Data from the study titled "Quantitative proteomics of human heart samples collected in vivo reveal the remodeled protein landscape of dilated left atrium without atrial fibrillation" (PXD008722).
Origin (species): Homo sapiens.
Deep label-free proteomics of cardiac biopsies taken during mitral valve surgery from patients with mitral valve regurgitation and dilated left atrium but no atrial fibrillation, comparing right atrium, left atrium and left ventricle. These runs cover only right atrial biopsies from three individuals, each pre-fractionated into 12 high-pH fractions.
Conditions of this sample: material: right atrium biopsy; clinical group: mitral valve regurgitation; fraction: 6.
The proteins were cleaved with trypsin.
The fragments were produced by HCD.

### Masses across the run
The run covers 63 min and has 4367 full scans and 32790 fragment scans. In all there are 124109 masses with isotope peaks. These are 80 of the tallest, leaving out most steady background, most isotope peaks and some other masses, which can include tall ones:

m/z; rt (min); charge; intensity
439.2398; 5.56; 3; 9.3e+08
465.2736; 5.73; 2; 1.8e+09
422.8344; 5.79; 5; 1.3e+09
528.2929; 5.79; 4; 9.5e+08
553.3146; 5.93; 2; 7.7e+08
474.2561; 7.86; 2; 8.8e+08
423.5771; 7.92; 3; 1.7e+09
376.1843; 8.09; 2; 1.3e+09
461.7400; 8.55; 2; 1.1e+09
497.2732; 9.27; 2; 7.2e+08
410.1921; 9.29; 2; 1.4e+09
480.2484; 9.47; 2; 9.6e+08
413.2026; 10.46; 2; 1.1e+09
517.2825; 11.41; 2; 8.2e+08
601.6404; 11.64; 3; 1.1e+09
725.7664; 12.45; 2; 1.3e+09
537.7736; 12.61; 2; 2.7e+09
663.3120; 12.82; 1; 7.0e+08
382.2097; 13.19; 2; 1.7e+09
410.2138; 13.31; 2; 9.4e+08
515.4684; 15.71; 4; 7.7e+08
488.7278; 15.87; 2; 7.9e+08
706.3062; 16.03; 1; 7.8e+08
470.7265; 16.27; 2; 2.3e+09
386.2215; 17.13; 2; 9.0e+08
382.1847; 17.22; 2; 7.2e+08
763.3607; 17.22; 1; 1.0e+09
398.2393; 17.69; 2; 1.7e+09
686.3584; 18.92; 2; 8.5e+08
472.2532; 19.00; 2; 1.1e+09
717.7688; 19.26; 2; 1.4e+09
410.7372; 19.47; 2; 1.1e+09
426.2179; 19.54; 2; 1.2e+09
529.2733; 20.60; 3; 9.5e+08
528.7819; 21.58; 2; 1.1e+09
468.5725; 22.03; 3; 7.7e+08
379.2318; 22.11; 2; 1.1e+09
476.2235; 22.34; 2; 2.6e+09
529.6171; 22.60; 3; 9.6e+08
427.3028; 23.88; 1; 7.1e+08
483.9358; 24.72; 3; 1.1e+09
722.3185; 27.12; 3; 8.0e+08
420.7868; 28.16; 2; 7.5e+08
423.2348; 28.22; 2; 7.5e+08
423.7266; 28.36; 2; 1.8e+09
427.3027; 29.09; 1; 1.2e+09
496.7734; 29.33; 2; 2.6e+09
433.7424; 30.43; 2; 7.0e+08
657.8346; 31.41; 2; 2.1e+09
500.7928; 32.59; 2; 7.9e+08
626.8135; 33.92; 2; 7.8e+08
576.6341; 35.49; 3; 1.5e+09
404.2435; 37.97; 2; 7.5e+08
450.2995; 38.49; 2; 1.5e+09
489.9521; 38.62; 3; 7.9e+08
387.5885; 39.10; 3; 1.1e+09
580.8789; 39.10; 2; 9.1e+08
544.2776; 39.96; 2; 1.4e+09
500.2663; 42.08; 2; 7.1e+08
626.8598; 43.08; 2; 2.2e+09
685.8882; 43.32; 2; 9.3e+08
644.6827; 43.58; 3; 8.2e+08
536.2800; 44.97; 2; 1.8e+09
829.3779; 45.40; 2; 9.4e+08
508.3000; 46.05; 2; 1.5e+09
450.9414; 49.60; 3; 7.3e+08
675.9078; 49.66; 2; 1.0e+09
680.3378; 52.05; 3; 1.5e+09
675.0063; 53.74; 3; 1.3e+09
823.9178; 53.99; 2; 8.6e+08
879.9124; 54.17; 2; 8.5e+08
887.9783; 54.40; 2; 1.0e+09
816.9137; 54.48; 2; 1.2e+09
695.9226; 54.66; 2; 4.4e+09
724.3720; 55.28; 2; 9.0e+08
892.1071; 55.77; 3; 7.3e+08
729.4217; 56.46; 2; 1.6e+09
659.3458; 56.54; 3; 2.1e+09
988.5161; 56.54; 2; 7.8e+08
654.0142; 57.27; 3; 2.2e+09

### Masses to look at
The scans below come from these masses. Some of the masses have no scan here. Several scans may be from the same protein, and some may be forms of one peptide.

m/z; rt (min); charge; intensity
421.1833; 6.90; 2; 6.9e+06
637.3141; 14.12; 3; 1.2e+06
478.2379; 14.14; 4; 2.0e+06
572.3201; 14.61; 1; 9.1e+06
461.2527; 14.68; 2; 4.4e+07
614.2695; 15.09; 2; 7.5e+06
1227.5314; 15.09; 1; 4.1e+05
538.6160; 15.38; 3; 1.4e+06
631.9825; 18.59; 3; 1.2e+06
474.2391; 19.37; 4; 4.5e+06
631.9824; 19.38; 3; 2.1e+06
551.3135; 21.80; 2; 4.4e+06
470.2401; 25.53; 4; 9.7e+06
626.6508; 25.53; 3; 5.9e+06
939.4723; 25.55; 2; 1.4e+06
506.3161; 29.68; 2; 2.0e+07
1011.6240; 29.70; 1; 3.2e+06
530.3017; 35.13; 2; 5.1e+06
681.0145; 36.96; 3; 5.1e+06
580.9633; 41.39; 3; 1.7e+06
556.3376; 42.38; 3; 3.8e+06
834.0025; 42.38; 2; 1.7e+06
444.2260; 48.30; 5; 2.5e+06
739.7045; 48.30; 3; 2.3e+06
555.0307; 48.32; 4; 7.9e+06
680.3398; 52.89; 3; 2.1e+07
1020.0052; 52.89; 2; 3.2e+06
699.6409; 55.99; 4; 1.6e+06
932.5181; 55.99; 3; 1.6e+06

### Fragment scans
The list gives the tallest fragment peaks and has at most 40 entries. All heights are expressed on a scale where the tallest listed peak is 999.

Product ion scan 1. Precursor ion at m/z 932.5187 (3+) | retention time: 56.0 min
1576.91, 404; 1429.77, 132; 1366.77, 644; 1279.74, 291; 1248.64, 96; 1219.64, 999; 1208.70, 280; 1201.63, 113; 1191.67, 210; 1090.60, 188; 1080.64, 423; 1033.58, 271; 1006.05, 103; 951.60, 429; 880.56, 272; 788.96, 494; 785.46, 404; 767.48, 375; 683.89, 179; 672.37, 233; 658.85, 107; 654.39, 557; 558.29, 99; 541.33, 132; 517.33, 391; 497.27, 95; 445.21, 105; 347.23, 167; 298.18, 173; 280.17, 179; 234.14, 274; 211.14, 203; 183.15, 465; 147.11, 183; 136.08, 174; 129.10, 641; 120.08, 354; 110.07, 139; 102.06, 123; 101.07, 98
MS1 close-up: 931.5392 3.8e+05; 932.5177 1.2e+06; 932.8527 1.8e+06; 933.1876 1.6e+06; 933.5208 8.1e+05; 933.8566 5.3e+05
Peptide call: KVALEMLFTGEPISAQEALLHGLLSK
P(correct): 99%
Explained peaks: 101.07 (imm(Q)), 102.06 (imm(E)), 110.07 (imm(H)), 120.08 (imm(F)), 129.10 (y1-H2O+), 147.11 (y1+), 211.14 (b2-NH3+), 234.14 (y2+), 280.17 (int. PIS-H2O), 298.18 (int. PIS), 347.23 (y3+), 445.21 (int. ALEM), 497.27 (int. PISAQ), 517.33 (y5+), 541.33 (b5+), 654.39 (y6+), 658.85 (b12++), 672.37 (b6+), 683.89 (y13++), 767.48 (y7+), 785.46 (b7+), 788.96 (y15++), 880.56 (y8+), 951.60 (y9+), 1006.05 (y19++), 1033.58 (b9+), 1080.64 (y10+), 1090.60 (b10+), 1191.67 (y11-NH3+), 1201.63 (b11-H2O+), 1208.70 (y11+), 1219.64 (b11+), 1279.74 (y12+), 1366.77 (y13+), 1429.77 (b13+), 1576.91 (y15+)

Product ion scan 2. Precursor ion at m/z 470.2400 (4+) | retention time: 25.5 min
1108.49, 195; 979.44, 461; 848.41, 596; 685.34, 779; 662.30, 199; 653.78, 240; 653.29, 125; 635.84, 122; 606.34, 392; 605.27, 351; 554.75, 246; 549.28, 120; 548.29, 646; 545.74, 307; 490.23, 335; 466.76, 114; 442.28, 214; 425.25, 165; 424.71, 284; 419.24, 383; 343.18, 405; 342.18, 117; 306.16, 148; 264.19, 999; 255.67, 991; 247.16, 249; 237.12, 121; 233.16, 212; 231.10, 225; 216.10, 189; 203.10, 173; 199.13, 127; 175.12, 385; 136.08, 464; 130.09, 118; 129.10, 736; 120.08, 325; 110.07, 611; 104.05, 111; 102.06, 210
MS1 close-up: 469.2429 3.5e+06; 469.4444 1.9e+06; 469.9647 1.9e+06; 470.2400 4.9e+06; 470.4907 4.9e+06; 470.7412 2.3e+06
Peptide call: KKNAINTEMYHEIMR
P(correct): 99%
Explained peaks: 102.06 (imm(E)), 104.05 (imm(M)), 110.07 (imm(H)), 129.10 (b2++), 136.08 (imm(Y)), 175.12 (y1+), 203.10 (int. TE-CO), 216.10 (int. NT), 231.10 (int. TE), 306.16 (y2+), 343.18 (y5++), 419.24 (y3+), 424.71 (y6++), 425.25 (b4-NH3+), 442.28 (b4+), 490.23 (y7++), 545.74 (y8-H2O++), 548.29 (y4+), 554.75 (y8++), 605.27 (y9++), 653.29 (y10-H2O++), 653.78 (y10-NH3++), 662.30 (y10++), 685.34 (y5+), 848.41 (y6+), 979.44 (y7+), 1108.49 (y8+)

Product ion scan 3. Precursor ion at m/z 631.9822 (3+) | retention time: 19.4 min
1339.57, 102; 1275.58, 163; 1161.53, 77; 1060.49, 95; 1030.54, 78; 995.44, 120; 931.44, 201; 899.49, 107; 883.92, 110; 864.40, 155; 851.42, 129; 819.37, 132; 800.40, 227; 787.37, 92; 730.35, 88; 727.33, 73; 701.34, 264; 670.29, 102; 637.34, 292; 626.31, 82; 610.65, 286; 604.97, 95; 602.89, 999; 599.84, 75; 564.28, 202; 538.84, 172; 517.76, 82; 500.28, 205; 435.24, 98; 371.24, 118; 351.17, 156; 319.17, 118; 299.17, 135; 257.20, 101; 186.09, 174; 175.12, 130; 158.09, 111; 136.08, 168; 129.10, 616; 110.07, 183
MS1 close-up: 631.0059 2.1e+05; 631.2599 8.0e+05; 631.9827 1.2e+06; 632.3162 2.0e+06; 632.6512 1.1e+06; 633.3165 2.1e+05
Against scan 2, this peptide measures about 15.99 Da heavier. Recurring here: scan 2's b2++ and y1+. Moved by the same mass, divided by the ion's charge: that scan's y3+ to 435.24, y4+ to 564.28, y5+ to 701.34, y5++ to 351.17, y6+ to 864.40.
Peptide call: KKNAINTEMYHEIM(ox)R
P(correct): 99%
Explained peaks: 110.07 (imm(H)), 129.10 (b2++), 136.08 (imm(Y)), 158.09 (y1-NH3+), 175.12 (y1+), 186.09 (int. NA), 257.20 (b2+), 299.17 (int. NAI), 319.17 (y5-CH4SO++), 351.17 (y5++), 371.24 (b3+), 435.24 (y3+), 500.28 (y4-CH4SO+), 564.28 (y4+), 610.65 (p-CH4SO+++), 626.31 (p-NH3+++), 637.34 (y5-CH4SO+), 670.29 (y10++), 701.34 (y5+), 730.35 (b12++), 787.37 (y13-CH4SO++), 800.40 (y6-CH4SO+), 819.37 (y13++), 864.40 (y6+), 899.49 (b8+), 931.44 (y7-CH4SO+), 995.44 (y7+), 1030.54 (b9+), 1060.49 (y8-CH4SO+), 1161.53 (y9-CH4SO+), 1275.58 (y10-CH4SO+), 1339.57 (y10+)

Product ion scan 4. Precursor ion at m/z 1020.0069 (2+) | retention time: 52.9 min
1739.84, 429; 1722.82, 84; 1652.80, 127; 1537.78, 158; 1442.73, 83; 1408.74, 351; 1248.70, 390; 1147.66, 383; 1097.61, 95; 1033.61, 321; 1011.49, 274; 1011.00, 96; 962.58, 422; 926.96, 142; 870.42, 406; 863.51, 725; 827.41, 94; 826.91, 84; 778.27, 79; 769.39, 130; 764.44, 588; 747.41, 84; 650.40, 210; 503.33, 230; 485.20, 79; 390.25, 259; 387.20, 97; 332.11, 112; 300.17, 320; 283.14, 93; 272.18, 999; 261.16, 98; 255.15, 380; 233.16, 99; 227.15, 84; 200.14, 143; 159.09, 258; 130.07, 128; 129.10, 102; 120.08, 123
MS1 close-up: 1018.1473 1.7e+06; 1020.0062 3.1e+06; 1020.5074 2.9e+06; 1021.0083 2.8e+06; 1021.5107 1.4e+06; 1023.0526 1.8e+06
Peptide call: WLSDEC(cam)TNAVVNFLSRK
P(correct): 99%
Explained peaks: 120.08 (imm(F)), 129.10 (y1-H2O+), 159.09 (imm(W)), 233.16 (int. FL-CO), 261.16 (int. FL), 272.18 (a2+), 300.17 (b2+), 332.11 (int. SDE), 387.20 (b3+), 390.25 (y3+), 503.33 (y4+), 650.40 (y5+), 747.41 (y6-NH3+), 764.44 (y6+), 769.39 (y13++), 826.91 (y14++), 827.41 (y14++ 13C), 863.51 (y7+), 870.42 (y15++), 926.96 (y16++), 962.58 (y8+), 1011.00 (p-H2O++), 1011.49 (p-NH3++), 1033.61 (y9+), 1147.66 (y10+), 1248.70 (y11+), 1408.74 (y12+), 1537.78 (y13+), 1652.80 (y14+), 1722.82 (y15-NH3+), 1739.84 (y15+)

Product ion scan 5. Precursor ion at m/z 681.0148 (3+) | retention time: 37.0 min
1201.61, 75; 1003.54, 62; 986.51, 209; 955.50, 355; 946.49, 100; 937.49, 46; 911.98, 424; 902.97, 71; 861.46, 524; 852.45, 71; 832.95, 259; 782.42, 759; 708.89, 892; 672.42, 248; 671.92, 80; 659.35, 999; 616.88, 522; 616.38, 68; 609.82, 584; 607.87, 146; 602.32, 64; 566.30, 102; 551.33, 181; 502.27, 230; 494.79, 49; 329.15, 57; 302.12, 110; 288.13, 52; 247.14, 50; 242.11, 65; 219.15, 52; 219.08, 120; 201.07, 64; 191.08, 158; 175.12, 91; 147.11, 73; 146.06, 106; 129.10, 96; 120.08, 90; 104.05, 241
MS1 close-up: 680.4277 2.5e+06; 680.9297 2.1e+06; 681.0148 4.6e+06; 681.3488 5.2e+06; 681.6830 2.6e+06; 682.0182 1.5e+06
Peptide call: MSTGTFVVSQPLNYRGGAR
P(correct): 99%
Explained peaks: 104.05 (imm(M)), 120.08 (imm(F)), 175.12 (y1+), 191.08 (a2+), 201.07 (b2-H2O+), 219.08 (b2+), 219.15 (int. FV-CO), 247.14 (int. FV), 302.12 (b3-H2O+), 502.27 (y9++), 566.30 (y10++), 609.82 (y11++), 659.35 (y12++), 708.89 (y13++), 782.42 (y14++), 832.95 (y15++), 852.45 (y16-H2O++), 861.46 (y16++), 902.97 (y17-H2O++), 911.98 (y17++), 946.49 (y18-H2O++), 955.50 (y18++), 986.51 (y9-NH3+), 1003.54 (y9+), 1201.61 (y11-NH3+)

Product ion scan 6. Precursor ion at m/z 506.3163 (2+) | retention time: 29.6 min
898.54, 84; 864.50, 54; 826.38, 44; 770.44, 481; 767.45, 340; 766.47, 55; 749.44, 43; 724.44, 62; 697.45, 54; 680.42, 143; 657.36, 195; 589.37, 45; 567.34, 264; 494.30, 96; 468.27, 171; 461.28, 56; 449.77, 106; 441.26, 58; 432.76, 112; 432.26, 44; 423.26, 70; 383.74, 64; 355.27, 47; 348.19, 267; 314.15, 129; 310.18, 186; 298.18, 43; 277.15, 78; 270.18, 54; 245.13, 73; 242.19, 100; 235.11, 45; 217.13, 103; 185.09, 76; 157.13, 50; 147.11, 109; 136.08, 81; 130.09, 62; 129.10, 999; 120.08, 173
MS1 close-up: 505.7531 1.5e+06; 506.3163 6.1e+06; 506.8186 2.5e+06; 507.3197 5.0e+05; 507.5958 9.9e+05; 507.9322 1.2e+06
Peptide call: LKLYALYK
P(correct): 99%
Explained peaks: 129.10 (y1-H2O+), 130.09 (y1-NH3+), 136.08 (imm(Y)), 147.11 (y1+), 242.19 (b2+), 310.18 (y2+), 348.19 (int. LYA), 355.27 (b3+), 423.26 (y3+), 441.26 (y7-NH3++), 449.77 (y7++), 461.28 (int. LYAL), 494.30 (y4+), 589.37 (b5+), 657.36 (y5+), 770.44 (y6+), 898.54 (y7+)

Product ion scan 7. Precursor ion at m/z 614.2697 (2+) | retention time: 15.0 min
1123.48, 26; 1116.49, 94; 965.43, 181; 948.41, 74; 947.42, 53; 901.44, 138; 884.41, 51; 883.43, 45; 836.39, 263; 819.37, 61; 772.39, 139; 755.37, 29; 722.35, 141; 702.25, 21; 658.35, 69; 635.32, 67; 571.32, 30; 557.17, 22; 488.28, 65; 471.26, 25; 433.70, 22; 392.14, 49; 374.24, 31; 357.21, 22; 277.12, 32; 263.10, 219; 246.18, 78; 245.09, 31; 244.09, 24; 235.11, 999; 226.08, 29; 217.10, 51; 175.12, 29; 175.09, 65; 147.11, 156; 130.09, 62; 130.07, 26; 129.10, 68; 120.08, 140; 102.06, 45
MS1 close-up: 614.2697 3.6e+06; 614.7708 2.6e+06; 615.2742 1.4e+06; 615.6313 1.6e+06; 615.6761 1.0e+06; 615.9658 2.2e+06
Peptide call: DFENSM(ox)NQVK
P(correct): 99%
Explained peaks: 102.06 (imm(E)), 120.08 (imm(F)), 129.10 (y1-H2O+), 130.09 (y1-NH3+), 147.11 (y1+), 226.08 (int. EN-H2O), 235.11 (a2+), 244.09 (int. EN), 245.09 (b2-H2O+), 246.18 (y2+), 263.10 (b2+), 277.12 (int. FE), 357.21 (y3-NH3+), 374.24 (y3+), 392.14 (b3+), 471.26 (y4-NH3+), 488.28 (y4+), 571.32 (y5-CH4SO+), 635.32 (y5+), 658.35 (y6-CH4SO+), 722.35 (y6+), 772.39 (y7-CH4SO+), 819.37 (y7-NH3+), 836.39 (y7+), 901.44 (y8-CH4SO+), 947.42 (y8-H2O+), 948.41 (y8-NH3+), 965.43 (y8+)

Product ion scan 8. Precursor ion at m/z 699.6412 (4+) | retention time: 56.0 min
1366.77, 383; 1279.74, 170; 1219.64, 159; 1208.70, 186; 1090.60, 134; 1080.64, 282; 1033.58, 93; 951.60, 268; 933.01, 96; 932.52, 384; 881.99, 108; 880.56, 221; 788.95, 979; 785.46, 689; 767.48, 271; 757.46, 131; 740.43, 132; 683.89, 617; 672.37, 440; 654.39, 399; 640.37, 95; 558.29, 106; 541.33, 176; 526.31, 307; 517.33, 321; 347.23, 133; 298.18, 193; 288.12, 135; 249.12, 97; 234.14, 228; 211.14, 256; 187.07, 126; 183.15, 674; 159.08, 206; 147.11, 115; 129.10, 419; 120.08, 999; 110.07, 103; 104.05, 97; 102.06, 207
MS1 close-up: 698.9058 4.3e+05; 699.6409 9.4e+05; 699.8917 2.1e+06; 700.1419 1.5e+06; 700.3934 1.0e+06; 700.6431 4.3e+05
Same neutral mass as scan 1, in a different charge state and at about the same time. Shared peaks include scan 1's y8+, y9+, y10+, y11+, y12+, y13+, y13++ and y15++.
Peptide call: KVALEMLFTGEPISAQEALLHGLLSK
P(correct): 99%
Explained peaks: 102.06 (imm(E)), 104.05 (imm(M)), 110.07 (imm(H)), 120.08 (imm(F)), 129.10 (y1-H2O+), 147.11 (y1+), 159.08 (int. TG), 187.07 (int. GE), 211.14 (b2-NH3+), 234.14 (y2+), 249.12 (int. FT), 288.12 (int. TGE), 298.18 (int. PIS), 347.23 (y3+), 517.33 (y5+), 526.31 (y15+++), 541.33 (b5+), 640.37 (y12++), 654.39 (y6+), 672.37 (b6+), 683.89 (y13++), 740.43 (y14++), 757.46 (a7+), 767.48 (y7+), 785.46 (b7+), 788.95 (y15++), 880.56 (y8+), 881.99 (y17++), 932.52 (b8+), 951.60 (y9+), 1033.58 (b9+), 1080.64 (y10+), 1090.60 (b10+), 1208.70 (y11+), 1219.64 (b11+), 1279.74 (y12+), 1366.77 (y13+)

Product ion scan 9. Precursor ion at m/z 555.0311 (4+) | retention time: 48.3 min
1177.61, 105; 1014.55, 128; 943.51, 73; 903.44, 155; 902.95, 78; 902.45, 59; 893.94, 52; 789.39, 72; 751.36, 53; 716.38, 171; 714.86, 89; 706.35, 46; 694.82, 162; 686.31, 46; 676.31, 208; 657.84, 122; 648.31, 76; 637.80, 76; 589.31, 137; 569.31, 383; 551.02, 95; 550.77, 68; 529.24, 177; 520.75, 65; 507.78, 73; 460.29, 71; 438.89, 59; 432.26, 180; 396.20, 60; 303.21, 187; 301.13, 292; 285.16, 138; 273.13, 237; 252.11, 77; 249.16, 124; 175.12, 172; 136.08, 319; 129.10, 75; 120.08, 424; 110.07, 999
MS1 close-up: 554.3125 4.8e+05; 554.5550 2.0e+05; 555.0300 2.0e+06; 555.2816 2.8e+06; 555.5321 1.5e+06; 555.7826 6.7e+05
Peptide call: HYLDFINHYANLFHEKR
P(correct): 99%
Explained peaks: 110.07 (imm(H)), 120.08 (imm(F)), 136.08 (imm(Y)), 175.12 (y1+), 252.11 (int. NH), 273.13 (a2+), 285.16 (y4++), 301.13 (b2+), 303.21 (y2+), 396.20 (b3-H2O+), 432.26 (y3+), 438.89 (y10+++), 507.78 (y8++), 520.75 (b8++), 529.24 (b4+), 550.77 (p-NH3++++), 551.02 (p-NH3++++ 13C), 569.31 (y4+), 589.31 (y9++), 637.80 (b10++), 648.31 (a5+), 657.84 (y10++), 676.31 (b5+), 686.31 (b11-NH3++), 694.82 (b11++), 706.35 (y11-NH3++), 714.86 (y11++), 716.38 (y5+), 751.36 (b12++), 789.39 (b6+), 893.94 (y14-NH3++), 902.45 (y14++), 902.95 (y14++ 13C), 903.44 (b7+), 943.51 (y7+), 1014.55 (y8+), 1177.61 (y9+)

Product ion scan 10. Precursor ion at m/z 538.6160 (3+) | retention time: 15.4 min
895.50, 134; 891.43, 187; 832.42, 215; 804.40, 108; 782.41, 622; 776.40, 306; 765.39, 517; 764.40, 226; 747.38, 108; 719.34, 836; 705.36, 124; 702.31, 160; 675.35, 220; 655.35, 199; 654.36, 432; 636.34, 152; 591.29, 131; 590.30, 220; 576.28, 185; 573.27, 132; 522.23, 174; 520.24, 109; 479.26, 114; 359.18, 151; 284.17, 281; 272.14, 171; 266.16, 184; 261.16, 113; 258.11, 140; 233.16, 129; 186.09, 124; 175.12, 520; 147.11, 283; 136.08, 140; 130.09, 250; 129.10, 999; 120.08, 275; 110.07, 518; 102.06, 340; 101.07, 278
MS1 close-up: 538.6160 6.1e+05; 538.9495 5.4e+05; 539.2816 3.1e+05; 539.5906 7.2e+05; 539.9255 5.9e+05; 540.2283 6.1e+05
Peptide call: KVM(ox)SQEIQEQLHK
P(correct): 99%
Explained peaks: 101.07 (imm(Q)), 102.06 (imm(E)), 110.07 (imm(H)), 129.10 (y1-H2O+), 130.09 (y1-NH3+), 147.11 (y1+), 258.11 (int. QE), 266.16 (y2-H2O+), 284.17 (y2+), 573.27 (b5-NH3+), 590.30 (b5+), 636.34 (y5-H2O+), 654.36 (y5+), 702.31 (b6-NH3+), 719.34 (b6+), 764.40 (y6-H2O+), 765.39 (y6-NH3+), 782.41 (y6+), 832.42 (b7+), 895.50 (y7+)

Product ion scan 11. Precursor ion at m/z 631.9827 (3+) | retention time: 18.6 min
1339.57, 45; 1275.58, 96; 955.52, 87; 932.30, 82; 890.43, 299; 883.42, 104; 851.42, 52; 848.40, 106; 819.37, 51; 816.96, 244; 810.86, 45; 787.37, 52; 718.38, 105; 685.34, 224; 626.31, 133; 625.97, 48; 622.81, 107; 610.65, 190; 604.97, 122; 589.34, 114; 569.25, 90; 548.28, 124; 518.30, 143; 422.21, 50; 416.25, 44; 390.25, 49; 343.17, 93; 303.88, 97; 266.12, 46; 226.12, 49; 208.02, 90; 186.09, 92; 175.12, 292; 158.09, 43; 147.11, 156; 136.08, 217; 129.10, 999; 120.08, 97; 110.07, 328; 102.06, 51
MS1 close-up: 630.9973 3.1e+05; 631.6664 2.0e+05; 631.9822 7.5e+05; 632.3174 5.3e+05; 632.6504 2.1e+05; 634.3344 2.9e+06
Same precursor as scan 3. A modification may sit on another residue here, which would move the fragments between the two sites. Recurring here: that scan's b2++, y1+, y10+ and y13++.
Peptide call: KKNAINTEM(ox)YHEIMR
P(correct): 99%
Explained peaks: 102.06 (imm(E)), 110.07 (imm(H)), 129.10 (b2++), 136.08 (imm(Y)), 158.09 (y1-NH3+), 175.12 (y1+), 186.09 (int. NA), 343.17 (y5++), 548.28 (y4+), 610.65 (p-CH4SO+++), 626.31 (p-NH3+++), 685.34 (y5+), 787.37 (y13-CH4SO++), 810.86 (y13-NH3++), 819.37 (y13++), 848.40 (y6+), 851.42 (y14-CH4SO++), 883.42 (y14++), 1275.58 (y10-CH4SO+), 1339.57 (y10+)
Looks chimeric with: HQGVM(ox)VGMGQKDSYVGDEAQSKR (4+), giving 266.12 (b2+), 390.25 (y3+), 422.21 (b4+), 518.30 (y4+), 569.25 (b5+), 589.34 (y5+), 718.38 (y6+), 890.43 (y8+)

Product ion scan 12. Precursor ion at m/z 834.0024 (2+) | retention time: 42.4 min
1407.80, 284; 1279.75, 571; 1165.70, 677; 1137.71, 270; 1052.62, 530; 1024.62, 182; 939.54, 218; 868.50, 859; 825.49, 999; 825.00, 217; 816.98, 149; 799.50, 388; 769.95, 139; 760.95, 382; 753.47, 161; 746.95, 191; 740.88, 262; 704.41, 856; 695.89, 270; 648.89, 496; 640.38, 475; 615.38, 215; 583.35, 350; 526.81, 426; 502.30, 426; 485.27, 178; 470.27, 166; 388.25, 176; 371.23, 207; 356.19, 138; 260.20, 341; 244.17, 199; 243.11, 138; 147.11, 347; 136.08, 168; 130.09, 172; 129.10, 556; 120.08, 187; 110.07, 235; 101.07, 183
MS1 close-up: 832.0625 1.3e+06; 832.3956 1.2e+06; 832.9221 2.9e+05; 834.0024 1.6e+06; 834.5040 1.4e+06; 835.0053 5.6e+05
Peptide call: KLRQNLDALLNQLK
P(correct): 99%
Explained peaks: 101.07 (imm(Q)), 129.10 (y1-H2O+), 130.09 (y1-NH3+), 147.11 (y1+), 243.11 (int. QN), 260.20 (y2+), 356.19 (int. QNL), 371.23 (y3-NH3+), 388.25 (y3+), 470.27 (b8++), 485.27 (y4-NH3+), 502.30 (y4+), 526.81 (b9++), 583.35 (b10++), 615.38 (y5+), 695.89 (b12-NH3++), 704.41 (b12++), 753.47 (b6+), 760.95 (b13++), 769.95 (y13++), 799.50 (y7+), 825.00 (p-H2O++), 825.49 (p-NH3++), 868.50 (b7+), 939.54 (b8+), 1024.62 (a9+), 1052.62 (b9+), 1137.71 (a10+), 1165.70 (b10+), 1279.75 (b11+), 1407.80 (b12+)

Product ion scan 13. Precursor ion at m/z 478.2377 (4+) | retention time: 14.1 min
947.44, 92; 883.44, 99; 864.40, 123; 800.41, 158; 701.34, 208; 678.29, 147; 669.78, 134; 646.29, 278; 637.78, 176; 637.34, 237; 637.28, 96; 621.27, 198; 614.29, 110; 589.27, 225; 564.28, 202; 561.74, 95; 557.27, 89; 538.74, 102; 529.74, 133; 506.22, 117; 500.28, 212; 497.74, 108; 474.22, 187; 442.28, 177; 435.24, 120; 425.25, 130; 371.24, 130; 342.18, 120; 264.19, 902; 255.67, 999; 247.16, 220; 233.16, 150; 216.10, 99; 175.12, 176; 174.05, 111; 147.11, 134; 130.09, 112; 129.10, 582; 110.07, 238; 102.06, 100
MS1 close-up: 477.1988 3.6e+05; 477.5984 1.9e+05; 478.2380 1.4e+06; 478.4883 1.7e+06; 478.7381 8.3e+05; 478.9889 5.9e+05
Compared with scan 11, this peptide measures about 16.00 Da heavier. Shared peaks include that scan's b2++ and y1+. Shifted by that mass: that scan's y4+ to 564.28, y5+ to 701.34, y6+ to 864.40.
Peptide call: KKNAINTEM(ox)YHEIM(ox)R
P(correct): 99%
Explained peaks: 102.06 (imm(E)), 110.07 (imm(H)), 129.10 (b2++), 175.12 (y1+), 371.24 (b3+), 425.25 (b4-NH3+), 435.24 (y3+), 442.28 (b4+), 474.22 (y7-CH4SO++), 500.28 (y4-CH4SO+), 506.22 (y7++), 561.74 (y8-H2O++), 564.28 (y4+), 589.27 (y9-CH4SO++), 621.27 (y9++), 637.34 (y5-CH4SO+), 646.29 (y10-CH4SO++), 669.78 (y10-NH3++), 678.29 (y10++), 701.34 (y5+), 800.41 (y6-CH4SO+), 864.40 (y6+), 947.44 (y7-CH4SO+)

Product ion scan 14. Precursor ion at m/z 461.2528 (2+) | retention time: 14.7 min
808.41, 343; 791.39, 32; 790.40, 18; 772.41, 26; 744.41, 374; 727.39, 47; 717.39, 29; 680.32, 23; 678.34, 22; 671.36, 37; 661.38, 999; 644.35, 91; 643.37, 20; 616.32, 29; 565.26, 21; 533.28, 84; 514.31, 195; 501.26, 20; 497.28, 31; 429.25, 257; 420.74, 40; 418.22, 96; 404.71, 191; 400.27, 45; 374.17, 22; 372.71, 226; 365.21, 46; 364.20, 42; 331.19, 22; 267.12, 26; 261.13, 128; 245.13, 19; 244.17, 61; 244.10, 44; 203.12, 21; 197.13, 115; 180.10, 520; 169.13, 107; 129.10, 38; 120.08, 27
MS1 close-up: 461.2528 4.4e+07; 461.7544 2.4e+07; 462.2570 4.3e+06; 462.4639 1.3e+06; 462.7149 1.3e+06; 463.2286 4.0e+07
Peptide call: IM(ox)FNRPK
P(correct): 99%
Explained peaks: 120.08 (imm(F)), 129.10 (y1-H2O+), 197.13 (b2-CH4SO+), 244.17 (y2+), 261.13 (b2+), 331.19 (y5++), 372.71 (y6-CH4SO++), 400.27 (y3+), 404.71 (y6++), 418.22 (int. FNR), 429.25 (p-CH4SO++), 497.28 (y4-NH3+), 514.31 (y4+), 565.26 (int. M(ox)FNR), 644.35 (y5-NH3+), 661.38 (y5+), 678.34 (b5+), 744.41 (y6-CH4SO+), 791.39 (y6-NH3+), 808.41 (y6+)

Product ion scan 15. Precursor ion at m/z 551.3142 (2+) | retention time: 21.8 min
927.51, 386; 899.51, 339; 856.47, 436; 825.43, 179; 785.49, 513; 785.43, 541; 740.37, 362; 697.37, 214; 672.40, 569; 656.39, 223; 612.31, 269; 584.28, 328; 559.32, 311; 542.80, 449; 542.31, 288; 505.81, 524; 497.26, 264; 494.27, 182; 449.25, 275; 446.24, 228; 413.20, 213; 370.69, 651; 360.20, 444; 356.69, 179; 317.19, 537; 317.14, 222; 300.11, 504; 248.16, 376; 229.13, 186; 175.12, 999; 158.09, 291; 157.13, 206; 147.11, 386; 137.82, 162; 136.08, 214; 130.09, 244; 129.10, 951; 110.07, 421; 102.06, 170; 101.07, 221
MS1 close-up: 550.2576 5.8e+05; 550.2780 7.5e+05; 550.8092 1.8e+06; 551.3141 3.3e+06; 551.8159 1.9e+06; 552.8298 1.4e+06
Peptide call: C(cam)RILLEAAR
P(correct): 99%
Explained peaks: 102.06 (imm(E)), 158.09 (y1-NH3+), 175.12 (y1+), 229.13 (y2-NH3+), 300.11 (b2-NH3+), 317.14 (b2+), 317.19 (y3+), 413.20 (b3-NH3+), 446.24 (y4+), 542.31 (p-H2O++), 542.80 (p-NH3++), 559.32 (y5+), 656.39 (b5+), 672.40 (y6+), 785.43 (b6+), 785.49 (y7+), 856.47 (b7+), 899.51 (a8+), 927.51 (b8+)

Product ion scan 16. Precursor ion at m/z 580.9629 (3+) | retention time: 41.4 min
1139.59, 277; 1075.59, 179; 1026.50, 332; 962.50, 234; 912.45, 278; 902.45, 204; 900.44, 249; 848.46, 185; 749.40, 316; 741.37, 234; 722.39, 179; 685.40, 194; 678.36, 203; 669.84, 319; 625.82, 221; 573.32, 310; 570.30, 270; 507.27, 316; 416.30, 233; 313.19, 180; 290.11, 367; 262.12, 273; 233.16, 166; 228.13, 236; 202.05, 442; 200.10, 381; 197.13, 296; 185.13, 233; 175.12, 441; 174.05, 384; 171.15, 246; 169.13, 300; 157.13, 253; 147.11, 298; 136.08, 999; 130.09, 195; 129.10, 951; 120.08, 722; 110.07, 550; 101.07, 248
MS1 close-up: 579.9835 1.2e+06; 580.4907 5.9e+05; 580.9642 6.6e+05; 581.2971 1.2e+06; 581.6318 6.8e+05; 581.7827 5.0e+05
Peptide call: W(diox)AIAQLNYADM(ox)LKR
P(correct): 90%
Explained peaks: 101.07 (imm(Q)), 136.08 (imm(Y)), 175.12 (y1+), 262.12 (a2+), 290.11 (b2+), 313.19 (int. IAQ), 416.30 (y3+), 570.30 (y9++), 625.82 (y10-NH3++), 669.84 (y11++), 678.36 (y5+), 685.40 (y6-CH4SO+), 749.40 (y6+), 848.46 (y7-CH4SO+), 912.45 (y7+), 962.50 (y8-CH4SO+), 1026.50 (y8+), 1075.59 (y9-CH4SO+), 1139.59 (y9+)

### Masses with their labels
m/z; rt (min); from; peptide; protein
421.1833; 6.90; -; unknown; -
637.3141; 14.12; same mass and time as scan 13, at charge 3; KKNAINTEM(ox)YHEIM(ox)R; ECI2
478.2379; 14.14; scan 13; KKNAINTEM(ox)YHEIM(ox)R; ECI2
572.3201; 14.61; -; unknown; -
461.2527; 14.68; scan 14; IM(ox)FNRPK; ECI2
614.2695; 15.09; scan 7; DFENSM(ox)NQVK; ECI2
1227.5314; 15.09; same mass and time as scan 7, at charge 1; DFENSM(ox)NQVK; ECI2
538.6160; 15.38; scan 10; KVM(ox)SQEIQEQLHK; DYNC1H1
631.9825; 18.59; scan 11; KKNAINTEM(ox)YHEIMR; ECI2
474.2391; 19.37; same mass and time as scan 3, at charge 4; KKNAINTEMYHEIM(ox)R; ECI2
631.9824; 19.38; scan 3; KKNAINTEMYHEIM(ox)R; ECI2
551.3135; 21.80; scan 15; C(cam)RILLEAAR; ALDH9A1
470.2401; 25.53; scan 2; KKNAINTEMYHEIMR; ECI2
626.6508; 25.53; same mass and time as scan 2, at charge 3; KKNAINTEMYHEIMR; ECI2
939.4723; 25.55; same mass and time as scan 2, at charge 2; KKNAINTEMYHEIMR; ECI2
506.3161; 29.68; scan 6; LKLYALYK; ECI2
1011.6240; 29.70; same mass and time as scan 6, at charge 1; LKLYALYK; ECI2
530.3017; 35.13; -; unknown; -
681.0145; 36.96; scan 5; MSTGTFVVSQPLNYRGGAR; ALDH9A1
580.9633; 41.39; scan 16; W(diox)AIAQLNYADM(ox)LKR; DYNC1H1
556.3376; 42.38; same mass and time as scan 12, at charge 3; KLRQNLDALLNQLK; DYNC1H1
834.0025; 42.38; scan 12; KLRQNLDALLNQLK; DYNC1H1
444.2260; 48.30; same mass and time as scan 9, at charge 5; HYLDFINHYANLFHEKR; DYNC1H1
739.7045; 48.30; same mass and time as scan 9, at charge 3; HYLDFINHYANLFHEKR; DYNC1H1
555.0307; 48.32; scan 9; HYLDFINHYANLFHEKR; DYNC1H1
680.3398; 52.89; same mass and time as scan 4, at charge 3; WLSDEC(cam)TNAVVNFLSRK; ECI2
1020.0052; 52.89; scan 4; WLSDEC(cam)TNAVVNFLSRK; ECI2
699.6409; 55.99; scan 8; KVALEMLFTGEPISAQEALLHGLLSK; ECHDC3
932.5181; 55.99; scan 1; KVALEMLFTGEPISAQEALLHGLLSK; ECHDC3

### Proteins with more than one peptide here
- Scans 2, 3, 4, 6, 7, 11, 13 and 14: 5 peptides of Enoyl-CoA delta isomerase 2 (ECI2, O75521). These scans cover residues 42-51, 63-70, 153-174 and 375-391 of its 394 residues.
- Scans 5 and 15: 2 peptides of 4-trimethylaminobutyraldehyde dehydrogenase (ALDH9A1, P49189). These scans cover residues 1-19 and 74-82 of its 494 residues.
- Scans 9, 10, 12 and 16: 4 peptides of Cytoplasmic dynein 1 heavy chain 1 (DYNC1H1, Q14204). These scans cover residues 1358-1371, 3175-3191, 3254-3266 and 3395-3408 of its 4646 residues.